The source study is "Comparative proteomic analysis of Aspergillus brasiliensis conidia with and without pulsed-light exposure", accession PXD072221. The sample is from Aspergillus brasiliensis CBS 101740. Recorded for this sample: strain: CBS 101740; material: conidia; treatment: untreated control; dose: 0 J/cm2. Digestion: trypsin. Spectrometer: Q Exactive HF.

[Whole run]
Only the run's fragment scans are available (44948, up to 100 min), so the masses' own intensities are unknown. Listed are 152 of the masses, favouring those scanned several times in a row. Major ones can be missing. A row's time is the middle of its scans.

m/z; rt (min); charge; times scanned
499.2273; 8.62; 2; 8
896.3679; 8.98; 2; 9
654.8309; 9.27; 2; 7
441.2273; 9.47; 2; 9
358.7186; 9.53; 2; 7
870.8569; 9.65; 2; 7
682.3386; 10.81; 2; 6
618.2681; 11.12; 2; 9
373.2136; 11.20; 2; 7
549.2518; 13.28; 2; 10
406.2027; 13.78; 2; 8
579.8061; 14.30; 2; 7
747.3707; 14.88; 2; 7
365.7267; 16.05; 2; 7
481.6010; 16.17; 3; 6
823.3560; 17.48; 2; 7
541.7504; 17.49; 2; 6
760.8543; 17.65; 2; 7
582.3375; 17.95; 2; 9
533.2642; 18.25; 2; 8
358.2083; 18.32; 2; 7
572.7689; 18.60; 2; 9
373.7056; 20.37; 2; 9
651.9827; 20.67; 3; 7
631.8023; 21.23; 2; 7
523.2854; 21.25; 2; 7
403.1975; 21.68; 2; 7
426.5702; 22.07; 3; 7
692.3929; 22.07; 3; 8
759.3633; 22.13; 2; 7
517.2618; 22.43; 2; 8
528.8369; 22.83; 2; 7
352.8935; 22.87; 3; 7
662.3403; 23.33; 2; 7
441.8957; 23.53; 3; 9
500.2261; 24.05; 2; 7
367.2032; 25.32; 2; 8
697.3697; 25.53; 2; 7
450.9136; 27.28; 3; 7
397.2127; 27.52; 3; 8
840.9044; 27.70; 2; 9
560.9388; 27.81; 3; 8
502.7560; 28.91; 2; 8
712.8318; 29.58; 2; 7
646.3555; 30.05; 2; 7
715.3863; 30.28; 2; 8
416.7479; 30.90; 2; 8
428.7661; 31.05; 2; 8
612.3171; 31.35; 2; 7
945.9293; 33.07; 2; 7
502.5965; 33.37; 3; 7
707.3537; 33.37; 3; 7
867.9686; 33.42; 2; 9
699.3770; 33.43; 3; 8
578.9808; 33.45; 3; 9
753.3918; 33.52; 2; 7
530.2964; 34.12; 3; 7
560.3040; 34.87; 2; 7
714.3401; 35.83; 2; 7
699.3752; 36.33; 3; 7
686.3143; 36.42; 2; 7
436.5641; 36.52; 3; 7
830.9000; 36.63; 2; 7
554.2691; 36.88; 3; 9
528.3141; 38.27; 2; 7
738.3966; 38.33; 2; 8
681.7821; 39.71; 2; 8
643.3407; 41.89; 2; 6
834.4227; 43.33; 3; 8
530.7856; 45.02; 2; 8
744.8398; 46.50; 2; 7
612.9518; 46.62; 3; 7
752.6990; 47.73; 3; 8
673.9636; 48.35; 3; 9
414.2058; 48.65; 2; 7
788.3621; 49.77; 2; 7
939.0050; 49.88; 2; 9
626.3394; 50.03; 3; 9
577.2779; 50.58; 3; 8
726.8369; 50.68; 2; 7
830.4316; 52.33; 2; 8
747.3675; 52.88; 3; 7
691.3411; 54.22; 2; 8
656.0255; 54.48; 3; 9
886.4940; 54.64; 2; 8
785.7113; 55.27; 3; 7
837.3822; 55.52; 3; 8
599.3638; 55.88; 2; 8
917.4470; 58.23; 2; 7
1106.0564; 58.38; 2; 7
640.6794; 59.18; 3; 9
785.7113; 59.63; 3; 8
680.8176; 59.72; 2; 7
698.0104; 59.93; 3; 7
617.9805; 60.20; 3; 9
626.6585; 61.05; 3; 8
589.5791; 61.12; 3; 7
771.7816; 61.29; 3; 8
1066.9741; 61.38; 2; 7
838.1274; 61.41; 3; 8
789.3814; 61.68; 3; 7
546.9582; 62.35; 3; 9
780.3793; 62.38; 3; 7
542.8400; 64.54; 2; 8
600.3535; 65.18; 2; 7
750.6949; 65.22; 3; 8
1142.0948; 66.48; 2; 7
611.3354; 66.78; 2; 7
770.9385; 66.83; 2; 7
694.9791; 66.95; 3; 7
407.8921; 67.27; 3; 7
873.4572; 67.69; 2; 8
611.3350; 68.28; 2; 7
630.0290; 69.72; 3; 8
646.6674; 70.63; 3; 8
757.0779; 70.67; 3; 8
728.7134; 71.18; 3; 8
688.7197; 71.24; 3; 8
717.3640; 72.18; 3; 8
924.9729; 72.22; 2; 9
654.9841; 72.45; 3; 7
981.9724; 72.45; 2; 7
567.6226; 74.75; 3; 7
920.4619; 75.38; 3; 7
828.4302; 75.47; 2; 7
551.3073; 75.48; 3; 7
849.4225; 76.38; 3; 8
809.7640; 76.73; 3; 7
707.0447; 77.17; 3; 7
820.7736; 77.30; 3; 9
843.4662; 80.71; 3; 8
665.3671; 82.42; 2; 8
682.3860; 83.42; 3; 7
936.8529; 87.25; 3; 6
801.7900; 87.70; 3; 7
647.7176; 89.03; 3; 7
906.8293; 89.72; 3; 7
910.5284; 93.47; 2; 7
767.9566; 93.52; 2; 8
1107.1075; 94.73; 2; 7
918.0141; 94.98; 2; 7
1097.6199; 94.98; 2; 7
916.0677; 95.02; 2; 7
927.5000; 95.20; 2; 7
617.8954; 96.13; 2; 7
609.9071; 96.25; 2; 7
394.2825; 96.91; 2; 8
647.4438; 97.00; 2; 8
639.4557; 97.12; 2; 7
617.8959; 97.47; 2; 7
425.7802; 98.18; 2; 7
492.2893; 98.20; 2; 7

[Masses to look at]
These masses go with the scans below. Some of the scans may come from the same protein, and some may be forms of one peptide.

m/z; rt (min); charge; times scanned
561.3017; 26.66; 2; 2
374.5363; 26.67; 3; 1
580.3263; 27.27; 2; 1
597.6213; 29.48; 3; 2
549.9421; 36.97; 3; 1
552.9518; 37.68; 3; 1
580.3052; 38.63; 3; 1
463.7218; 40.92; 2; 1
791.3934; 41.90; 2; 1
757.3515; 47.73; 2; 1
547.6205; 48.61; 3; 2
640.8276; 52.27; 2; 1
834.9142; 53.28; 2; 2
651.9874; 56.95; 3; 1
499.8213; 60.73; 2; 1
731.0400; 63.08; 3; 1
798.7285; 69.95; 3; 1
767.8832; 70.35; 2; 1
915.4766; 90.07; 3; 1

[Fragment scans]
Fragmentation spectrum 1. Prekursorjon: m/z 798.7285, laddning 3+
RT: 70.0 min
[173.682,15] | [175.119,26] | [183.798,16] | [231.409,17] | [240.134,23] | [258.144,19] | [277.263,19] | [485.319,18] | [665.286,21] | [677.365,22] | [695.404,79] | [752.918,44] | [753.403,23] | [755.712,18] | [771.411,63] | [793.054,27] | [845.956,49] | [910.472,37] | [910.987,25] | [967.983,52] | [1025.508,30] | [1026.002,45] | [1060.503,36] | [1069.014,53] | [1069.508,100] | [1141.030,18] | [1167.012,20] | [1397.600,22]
Peak identities: {"y1": 175.119, "y12^2+": 695.404, "y13^2+": 752.918, "y14^2+": 845.956, "y15^2+": 910.472, "y16^2+": 967.983, "y17^2+": 1025.508, "y18^2+": 1069.014, "y19^3+": 755.712, "b2": 258.144, "y18-17^2+": 1060.503, "b2-18": 240.134, "precursor-17^3+": 793.054, "y17^2+ iso1": 1026.002, "y18^2+ iso1": 1069.508}
Suggested sequence: EKSDDEWDIGNLSFTLVNRR
Probability correct: 0.90
Protein: 1,4-alpha-glucan-branching enzyme (ASPBRDRAFT_165825, A0A1L9UZT2)

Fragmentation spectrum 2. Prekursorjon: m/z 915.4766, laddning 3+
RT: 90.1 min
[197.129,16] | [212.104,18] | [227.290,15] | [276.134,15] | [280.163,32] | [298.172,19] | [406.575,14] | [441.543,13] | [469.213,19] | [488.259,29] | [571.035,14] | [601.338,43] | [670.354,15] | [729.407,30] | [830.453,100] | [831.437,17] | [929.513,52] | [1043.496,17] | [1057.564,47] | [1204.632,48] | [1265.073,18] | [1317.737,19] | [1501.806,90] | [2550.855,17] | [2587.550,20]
Peak identities: {"y4": 488.259, "y5": 601.338, "y6": 729.407, "y7": 830.453, "y8": 929.513, "y9": 1057.564, "y10": 1204.632, "y11": 1317.737, "y13": 1501.806, "b3": 212.104, "b5": 469.213, "b11": 1043.496, "internal FQ": 276.134}
Suggested sequence: GGPAWADFVAASIPSLFQVTQINQAR
Probability correct: 0.90
Protein: Importin N-terminal domain-containing protein (ASPBRDRAFT_56481, A0A1L9UGB0)

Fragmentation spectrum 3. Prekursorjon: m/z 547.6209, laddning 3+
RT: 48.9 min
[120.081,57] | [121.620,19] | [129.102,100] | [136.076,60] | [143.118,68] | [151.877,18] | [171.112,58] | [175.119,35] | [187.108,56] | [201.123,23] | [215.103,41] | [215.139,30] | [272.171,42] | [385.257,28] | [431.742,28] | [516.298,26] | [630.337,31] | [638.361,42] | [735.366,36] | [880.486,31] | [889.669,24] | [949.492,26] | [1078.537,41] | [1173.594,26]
Peak identities: {"y1": 175.119, "y2": 272.171, "y3": 385.257, "y4": 516.298, "y5": 630.337, "y8": 949.492, "y9": 1078.537, "b2": 171.112, "a2": 143.118, "immonium F": 120.081, "immonium Y": 136.076}
Suggested sequence: VATYKEFTANMLPR
Probability correct: 0.99
Protein: 1,4-alpha-glucan-branching enzyme (ASPBRDRAFT_165825, A0A1L9UZT2)

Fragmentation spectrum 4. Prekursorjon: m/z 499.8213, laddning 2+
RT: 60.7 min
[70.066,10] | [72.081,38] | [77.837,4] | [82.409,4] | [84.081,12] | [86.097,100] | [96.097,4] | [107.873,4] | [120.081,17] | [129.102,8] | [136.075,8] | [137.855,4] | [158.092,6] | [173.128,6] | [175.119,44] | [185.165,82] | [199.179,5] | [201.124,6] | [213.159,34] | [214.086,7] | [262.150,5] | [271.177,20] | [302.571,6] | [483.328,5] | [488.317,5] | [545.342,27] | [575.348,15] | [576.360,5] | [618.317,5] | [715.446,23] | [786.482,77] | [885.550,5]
Peak identities: {"y1": 175.119, "y4": 488.317, "y5": 545.342, "y7": 715.446, "y8": 786.482, "y9": 885.550, "b2": 213.159, "y1-17": 158.092, "y2-17": 271.177, "a2": 185.165, "internal SL-28": 173.128, "internal SL": 201.124, "immonium V": 72.081, "immonium L/I": 86.097}
Suggested sequence: LVAGIGSLLR
Probability correct: 0.99
Protein: Pre-mRNA-splicing factor RSE1 (ASPBRDRAFT_205603, A0A1L9UNL8)

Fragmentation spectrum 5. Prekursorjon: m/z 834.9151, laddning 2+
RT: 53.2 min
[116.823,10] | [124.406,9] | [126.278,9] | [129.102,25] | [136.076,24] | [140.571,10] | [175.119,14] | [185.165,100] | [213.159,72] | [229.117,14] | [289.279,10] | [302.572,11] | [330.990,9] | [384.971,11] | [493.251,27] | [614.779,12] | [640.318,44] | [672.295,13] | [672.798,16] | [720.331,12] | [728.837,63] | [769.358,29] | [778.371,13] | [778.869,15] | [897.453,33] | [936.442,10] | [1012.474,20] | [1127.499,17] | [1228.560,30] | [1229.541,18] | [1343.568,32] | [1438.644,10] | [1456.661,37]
Peak identities: {"y1": 175.119, "y5": 493.251, "y6": 640.318, "y7": 769.358, "y8": 897.453, "y9": 1012.474, "y10": 1127.499, "y11": 1228.560, "y11^2+": 614.779, "y12": 1343.568, "y12^2+": 672.295, "y13": 1456.661, "y13^2+": 728.837, "y14^2+": 778.371, "b2": 213.159, "y13-18": 1438.644, "y13-17^2+": 720.331, "a2": 185.165, "internal LD": 229.117, "y12^2+ iso1": 672.798, "y14^2+ iso1": 778.869}
Suggested sequence: IVLDTDDKEFGGFGR
Probability correct: 0.99
Protein: 1,4-alpha-glucan-branching enzyme (ASPBRDRAFT_165825, A0A1L9UZT2)

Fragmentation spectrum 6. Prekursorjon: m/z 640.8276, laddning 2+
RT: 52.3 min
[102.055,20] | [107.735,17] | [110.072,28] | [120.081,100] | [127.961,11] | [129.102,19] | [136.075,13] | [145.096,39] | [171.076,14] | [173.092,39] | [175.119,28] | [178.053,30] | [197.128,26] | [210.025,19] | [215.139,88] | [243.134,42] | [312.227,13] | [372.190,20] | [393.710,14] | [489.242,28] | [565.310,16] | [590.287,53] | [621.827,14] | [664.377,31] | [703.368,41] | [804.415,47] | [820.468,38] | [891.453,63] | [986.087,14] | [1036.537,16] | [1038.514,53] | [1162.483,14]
Peak identities: {"y1": 175.119, "y4": 489.242, "y5": 590.287, "y6": 703.368, "y7": 804.415, "y8": 891.453, "y9": 1038.514, "b2": 243.134, "y7-18^2+": 393.710, "b3-18": 372.190, "a1": 102.055, "a2": 215.139, "immonium F": 120.081}
Suggested sequence: ELFSTLTGEQR
Probability correct: 0.99
Protein: Importin N-terminal domain-containing protein (ASPBRDRAFT_56481, A0A1L9UGB0)

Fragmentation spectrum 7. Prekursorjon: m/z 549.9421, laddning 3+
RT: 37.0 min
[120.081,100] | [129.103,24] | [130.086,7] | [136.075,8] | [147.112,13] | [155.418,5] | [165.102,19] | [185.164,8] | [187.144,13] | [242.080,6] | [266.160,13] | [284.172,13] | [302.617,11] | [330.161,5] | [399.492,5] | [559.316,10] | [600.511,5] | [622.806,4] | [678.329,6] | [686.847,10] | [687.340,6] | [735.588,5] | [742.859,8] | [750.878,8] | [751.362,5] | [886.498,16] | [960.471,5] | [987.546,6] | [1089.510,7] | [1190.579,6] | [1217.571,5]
Peak identities: {"y1": 147.112, "y2": 284.172, "y11^2+": 686.847, "y12^2+": 750.878, "b12^2+": 751.362, "y1-18": 129.103, "y1-17": 130.086, "y2-18": 266.160, "y11-17^2+": 678.329, "immonium F": 120.081}
Suggested sequence: FQEDGRELEFIHK
Probability correct: 0.90
Protein: Pre-mRNA-splicing factor RSE1 (ASPBRDRAFT_205603, A0A1L9UNL8)

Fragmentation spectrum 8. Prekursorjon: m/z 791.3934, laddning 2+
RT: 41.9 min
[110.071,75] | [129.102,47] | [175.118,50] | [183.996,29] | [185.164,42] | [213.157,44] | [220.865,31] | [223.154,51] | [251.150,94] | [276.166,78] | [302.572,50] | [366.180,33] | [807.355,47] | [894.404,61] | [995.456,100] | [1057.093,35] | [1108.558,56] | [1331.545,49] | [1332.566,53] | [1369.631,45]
Peak identities: {"y1": 175.118, "y2": 276.166, "y8": 894.404, "y9": 995.456, "y10": 1108.558, "y12": 1369.631, "b2": 213.157, "a2": 185.164}
Suggested sequence: LVTC[Carbamidomethyl]LTSESVTDTR
Probability correct: 0.90
Protein: Importin N-terminal domain-containing protein (ASPBRDRAFT_56481, A0A1L9UGB0)

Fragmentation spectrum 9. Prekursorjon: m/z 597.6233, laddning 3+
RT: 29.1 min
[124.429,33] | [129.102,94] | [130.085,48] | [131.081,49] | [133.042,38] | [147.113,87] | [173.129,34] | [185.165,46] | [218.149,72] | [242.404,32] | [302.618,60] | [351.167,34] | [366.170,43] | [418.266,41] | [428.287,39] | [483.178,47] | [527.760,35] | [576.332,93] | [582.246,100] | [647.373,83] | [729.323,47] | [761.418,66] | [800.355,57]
Peak identities: {"y1": 147.113, "y2": 218.149, "y4": 418.266, "y6": 576.332, "y7": 647.373, "y8": 761.418, "b4": 483.178, "b5": 582.246, "b6": 729.323, "b7": 800.355, "y1-18": 129.102, "y1-17": 130.085}
Suggested sequence: SEEHVFATENASASIAK
Probability correct: 0.99
Protein: Importin N-terminal domain-containing protein (ASPBRDRAFT_56481, A0A1L9UGB0)

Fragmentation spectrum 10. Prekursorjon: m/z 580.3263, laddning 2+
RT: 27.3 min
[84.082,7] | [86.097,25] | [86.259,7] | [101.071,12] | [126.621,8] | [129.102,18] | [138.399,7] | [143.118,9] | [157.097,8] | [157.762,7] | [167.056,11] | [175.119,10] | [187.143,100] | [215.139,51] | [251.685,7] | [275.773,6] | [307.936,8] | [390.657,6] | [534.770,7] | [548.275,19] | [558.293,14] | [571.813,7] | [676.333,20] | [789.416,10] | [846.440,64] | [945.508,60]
Peak identities: {"y1": 175.119, "y5": 548.275, "y6": 676.333, "y7": 789.416, "y8": 846.440, "y9": 945.508, "b2": 215.139, "a2": 187.143, "precursor-17^2+": 571.813, "internal VG-28": 129.102, "internal VG": 157.097, "immonium L/I": 86.097, "immonium Q": 101.071}
Suggested sequence: TIVGLQTQGSR
Probability correct: 0.99
Protein: Pre-mRNA-splicing factor RSE1 (ASPBRDRAFT_205603, A0A1L9UNL8)

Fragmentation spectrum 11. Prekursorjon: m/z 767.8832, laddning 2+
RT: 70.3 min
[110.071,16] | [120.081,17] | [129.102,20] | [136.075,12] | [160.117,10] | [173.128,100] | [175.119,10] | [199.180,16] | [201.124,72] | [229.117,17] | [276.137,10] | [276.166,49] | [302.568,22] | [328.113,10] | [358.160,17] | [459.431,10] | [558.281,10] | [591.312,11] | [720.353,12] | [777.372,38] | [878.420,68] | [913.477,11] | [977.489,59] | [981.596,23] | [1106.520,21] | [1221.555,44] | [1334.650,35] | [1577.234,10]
Peak identities: {"y1": 175.119, "y2": 276.166, "y5": 591.312, "y6": 720.353, "y7": 777.372, "y8": 878.420, "y9": 977.489, "y10": 1106.520, "y11": 1221.555, "y12": 1334.650, "b2": 201.124, "b5": 558.281, "a2": 173.128, "internal LD": 229.117, "internal LDE": 358.160}
Suggested sequence: TVLDEVTGELSDTR
Probability correct: 0.99
Protein: Pre-mRNA-splicing factor RSE1 (ASPBRDRAFT_205603, A0A1L9UNL8)

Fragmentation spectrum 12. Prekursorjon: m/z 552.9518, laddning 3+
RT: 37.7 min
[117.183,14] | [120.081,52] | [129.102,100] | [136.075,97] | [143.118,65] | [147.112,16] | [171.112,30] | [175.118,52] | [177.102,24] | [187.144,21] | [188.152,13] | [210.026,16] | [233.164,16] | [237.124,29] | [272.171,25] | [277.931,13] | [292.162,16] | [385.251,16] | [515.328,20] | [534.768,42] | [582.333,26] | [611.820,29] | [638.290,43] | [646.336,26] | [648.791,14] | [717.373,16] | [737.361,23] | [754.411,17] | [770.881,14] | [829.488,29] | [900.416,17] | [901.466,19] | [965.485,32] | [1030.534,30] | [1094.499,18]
Compared with scan 3, this peptide measures about 15.99 Da heavier. Recurring here: scan 3's b2, y1, y2 and y3. Moved by the same mass: scan 3's y5 to 646.336, y8 to 965.485.
Peak identities: {"y1": 175.118, "y2": 272.171, "y3": 385.251, "y5": 646.336, "y6": 717.373, "y8": 965.485, "y10^2+": 611.820, "b2": 171.112, "y5-64": 582.333, "y9-64": 1030.534, "y13-17^2+": 770.881, "a2": 143.118, "internal YK": 292.162, "immonium F": 120.081, "immonium Y": 136.075}
Suggested sequence: VATYKEFTANM[Oxidation]LPR
Probability correct: 0.99
Protein: 1,4-alpha-glucan-branching enzyme (ASPBRDRAFT_165825, A0A1L9UZT2)

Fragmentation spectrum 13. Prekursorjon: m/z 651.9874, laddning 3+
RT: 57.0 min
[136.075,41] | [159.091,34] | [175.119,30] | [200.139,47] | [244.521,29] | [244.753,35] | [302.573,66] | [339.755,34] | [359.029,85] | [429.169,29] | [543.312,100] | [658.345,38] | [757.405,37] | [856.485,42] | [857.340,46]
Peak identities: {"y5": 543.312, "y6": 658.345, "y7": 757.405, "y8": 856.485, "b8": 857.340, "b8^2+": 429.169, "y2-18": 200.139, "immonium W": 159.091}
Suggested sequence: GTGHWASC[Carbamidomethyl]IQVVDPLDAK
Probability correct: 0.90
Protein: Pre-mRNA-splicing factor RSE1 (ASPBRDRAFT_205603, A0A1L9UNL8)

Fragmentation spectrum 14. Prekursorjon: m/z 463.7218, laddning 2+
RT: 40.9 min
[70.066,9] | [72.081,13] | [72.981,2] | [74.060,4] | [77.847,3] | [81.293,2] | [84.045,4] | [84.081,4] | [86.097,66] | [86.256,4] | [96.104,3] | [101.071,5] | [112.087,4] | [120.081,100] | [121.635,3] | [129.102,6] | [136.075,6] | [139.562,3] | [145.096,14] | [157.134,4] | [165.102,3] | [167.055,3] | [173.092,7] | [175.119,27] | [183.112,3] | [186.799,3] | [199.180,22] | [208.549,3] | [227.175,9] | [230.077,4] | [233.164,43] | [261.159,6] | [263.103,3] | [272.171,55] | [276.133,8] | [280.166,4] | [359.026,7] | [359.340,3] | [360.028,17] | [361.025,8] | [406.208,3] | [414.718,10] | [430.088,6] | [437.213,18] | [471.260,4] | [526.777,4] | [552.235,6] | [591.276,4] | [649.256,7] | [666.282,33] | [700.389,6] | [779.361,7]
Peak identities: {"y1": 175.119, "y3": 437.213, "y4": 552.235, "y5": 666.282, "y6": 779.361, "b2": 261.159, "y5-17": 649.256, "a2": 233.164, "internal ND": 230.077, "internal DF": 263.103, "immonium L/I": 86.097, "immonium R-17": 112.087, "immonium F": 120.081}
Suggested sequence: FLNDFDR
Probability correct: 0.99
Protein: 1,4-alpha-glucan-branching enzyme (ASPBRDRAFT_165825, A0A1L9UZT2)

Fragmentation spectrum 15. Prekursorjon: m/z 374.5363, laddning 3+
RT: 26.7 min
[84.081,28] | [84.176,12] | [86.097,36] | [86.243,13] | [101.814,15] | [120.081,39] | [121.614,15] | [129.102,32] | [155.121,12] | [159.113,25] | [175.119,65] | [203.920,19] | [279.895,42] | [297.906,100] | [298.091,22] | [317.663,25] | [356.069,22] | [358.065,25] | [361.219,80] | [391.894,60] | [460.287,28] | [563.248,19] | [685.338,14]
Peak identities: {"y1": 175.119, "y3": 361.219, "y4": 460.287, "b5": 563.248, "immonium K-17": 84.081, "immonium F": 120.081}
Suggested sequence: GFKDDVVSVR
Probability correct: 0.90
Protein: Importin N-terminal domain-containing protein (ASPBRDRAFT_56481, A0A1L9UGB0)

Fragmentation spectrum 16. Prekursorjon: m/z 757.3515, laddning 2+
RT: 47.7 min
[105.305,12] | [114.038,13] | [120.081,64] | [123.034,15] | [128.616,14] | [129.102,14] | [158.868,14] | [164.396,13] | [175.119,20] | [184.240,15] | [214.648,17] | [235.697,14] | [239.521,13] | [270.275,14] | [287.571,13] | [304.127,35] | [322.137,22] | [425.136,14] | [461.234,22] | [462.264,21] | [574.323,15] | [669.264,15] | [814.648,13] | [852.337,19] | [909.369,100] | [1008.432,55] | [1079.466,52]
Peak identities: {"y1": 175.119, "y4": 462.264, "y7": 852.337, "y8": 909.369, "y9": 1008.432, "y10": 1079.466, "b3": 322.137, "b3-18": 304.127, "immonium F": 120.081}
Suggested sequence: SSFLAVGC[Carbamidomethyl]DDSTVR
Probability correct: 0.99
Protein: Pre-mRNA-splicing factor RSE1 (ASPBRDRAFT_205603, A0A1L9UNL8)

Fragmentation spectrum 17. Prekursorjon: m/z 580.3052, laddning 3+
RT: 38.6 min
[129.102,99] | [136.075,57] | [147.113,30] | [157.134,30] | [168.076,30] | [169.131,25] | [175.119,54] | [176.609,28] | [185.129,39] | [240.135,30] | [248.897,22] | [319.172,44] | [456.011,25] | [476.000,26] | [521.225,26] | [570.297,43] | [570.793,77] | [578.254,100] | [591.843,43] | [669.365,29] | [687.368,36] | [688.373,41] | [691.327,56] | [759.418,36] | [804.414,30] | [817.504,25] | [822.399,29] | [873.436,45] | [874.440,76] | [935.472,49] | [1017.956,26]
Peak identities: {"y1": 175.119, "y3": 319.172, "y5": 521.225, "y6": 578.254, "y7": 691.327, "y8": 804.414, "b2": 185.129, "b8": 822.399, "b9": 935.472, "a2": 157.134, "immonium Y": 136.075}
Suggested sequence: LAGSSKDYIIIGSDSGR
Probability correct: 0.99
Protein: Pre-mRNA-splicing factor RSE1 (ASPBRDRAFT_205603, A0A1L9UNL8)

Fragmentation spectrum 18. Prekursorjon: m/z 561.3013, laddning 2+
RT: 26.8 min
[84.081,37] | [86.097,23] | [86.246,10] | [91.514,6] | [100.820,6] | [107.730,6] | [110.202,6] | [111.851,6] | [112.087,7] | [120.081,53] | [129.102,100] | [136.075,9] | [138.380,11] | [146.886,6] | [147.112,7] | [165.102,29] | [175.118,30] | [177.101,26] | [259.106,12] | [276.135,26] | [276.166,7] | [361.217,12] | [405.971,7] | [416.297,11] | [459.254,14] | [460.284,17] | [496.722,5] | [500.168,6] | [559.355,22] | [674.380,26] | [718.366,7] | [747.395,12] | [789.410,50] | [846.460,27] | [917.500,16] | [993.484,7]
Same neutral mass as scan 15, in a different charge state and at about the same time. Recurring here: scan 15's y1, y3 and y4.
Peak identities: {"y1": 175.118, "y3": 361.217, "y4": 460.284, "y5": 559.355, "y6": 674.380, "y7": 789.410, "y8": 917.500, "y8^2+": 459.254, "a2": 177.101, "immonium K-17": 84.081, "immonium R-17": 112.087, "immonium F": 120.081}
Suggested sequence: GFKDDVVSVR
Probability correct: 0.99
Protein: Importin N-terminal domain-containing protein (ASPBRDRAFT_56481, A0A1L9UGB0)

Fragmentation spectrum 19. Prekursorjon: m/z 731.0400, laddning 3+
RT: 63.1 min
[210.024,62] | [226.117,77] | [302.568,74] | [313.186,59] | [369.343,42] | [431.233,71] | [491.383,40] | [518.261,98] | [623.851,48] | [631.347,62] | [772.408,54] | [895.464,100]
Peak identities: {"y5": 431.233, "y6": 518.261, "y7": 631.347, "y9": 895.464, "b3": 313.186, "internal PQ": 226.117}
Suggested sequence: VVNITEDDAPQIYTISGAGAR isolated at M+1
Probability correct: 0.90
Protein: Pre-mRNA-splicing factor RSE1 (ASPBRDRAFT_205603, A0A1L9UNL8)

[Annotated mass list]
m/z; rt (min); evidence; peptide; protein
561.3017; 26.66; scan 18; GFKDDVVSVR; Importin N-terminal domain-containing protein (A0A1L9UGB0)
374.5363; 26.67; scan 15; GFKDDVVSVR; Importin N-terminal domain-containing protein (A0A1L9UGB0)
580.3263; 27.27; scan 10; TIVGLQTQGSR; Pre-mRNA-splicing factor RSE1 (A0A1L9UNL8)
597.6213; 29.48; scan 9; SEEHVFATENASASIAK; Importin N-terminal domain-containing protein (A0A1L9UGB0)
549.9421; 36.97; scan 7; FQEDGRELEFIHK; Pre-mRNA-splicing factor RSE1 (A0A1L9UNL8)
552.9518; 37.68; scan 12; VATYKEFTANM[Oxidation]LPR; 1,4-alpha-glucan-branching enzyme (A0A1L9UZT2)
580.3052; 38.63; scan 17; LAGSSKDYIIIGSDSGR; Pre-mRNA-splicing factor RSE1 (A0A1L9UNL8)
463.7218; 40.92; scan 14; FLNDFDR; 1,4-alpha-glucan-branching enzyme (A0A1L9UZT2)
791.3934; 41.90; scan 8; LVTC[Carbamidomethyl]LTSESVTDTR; Importin N-terminal domain-containing protein (A0A1L9UGB0)
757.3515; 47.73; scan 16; SSFLAVGC[Carbamidomethyl]DDSTVR; Pre-mRNA-splicing factor RSE1 (A0A1L9UNL8)
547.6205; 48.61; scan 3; VATYKEFTANMLPR; 1,4-alpha-glucan-branching enzyme (A0A1L9UZT2)
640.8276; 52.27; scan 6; ELFSTLTGEQR; Importin N-terminal domain-containing protein (A0A1L9UGB0)
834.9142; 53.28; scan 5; IVLDTDDKEFGGFGR; 1,4-alpha-glucan-branching enzyme (A0A1L9UZT2)
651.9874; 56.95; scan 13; GTGHWASC[Carbamidomethyl]IQVVDPLDAK; Pre-mRNA-splicing factor RSE1 (A0A1L9UNL8)
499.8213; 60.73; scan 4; LVAGIGSLLR; Pre-mRNA-splicing factor RSE1 (A0A1L9UNL8)
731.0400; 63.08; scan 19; VVNITEDDAPQIYTISGAGAR isolated at M+1; Pre-mRNA-splicing factor RSE1 (A0A1L9UNL8)
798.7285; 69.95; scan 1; EKSDDEWDIGNLSFTLVNRR; 1,4-alpha-glucan-branching enzyme (A0A1L9UZT2)
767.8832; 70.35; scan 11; TVLDEVTGELSDTR; Pre-mRNA-splicing factor RSE1 (A0A1L9UNL8)
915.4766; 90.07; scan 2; GGPAWADFVAASIPSLFQVTQINQAR; Importin N-terminal domain-containing protein (A0A1L9UGB0)

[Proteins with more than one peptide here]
- Scans 1, 3, 5, 12 and 14: 4 peptides of 1,4-alpha-glucan-branching enzyme (ASPBRDRAFT_165825, A0A1L9UZT2). These scans cover residues 204-217, 440-459, 570-576 and 639-653 of its 692 residues.
- Scans 2, 6, 8, 9, 15 and 18: 5 peptides of Importin N-terminal domain-containing protein (ASPBRDRAFT_56481, A0A1L9UGB0). These scans cover residues 88-98, 105-118, 187-196 and 940-982 of its 1095 residues.
- Scans 4, 7, 10, 11, 13, 16, 17 and 19: 8 peptides of Pre-mRNA-splicing factor RSE1 (ASPBRDRAFT_205603, A0A1L9UNL8). These scans cover residues 76-92, 428-448, 618-631, 685-698, 849-866, 922-934, 951-960 and 981-991 of its 1209 residues.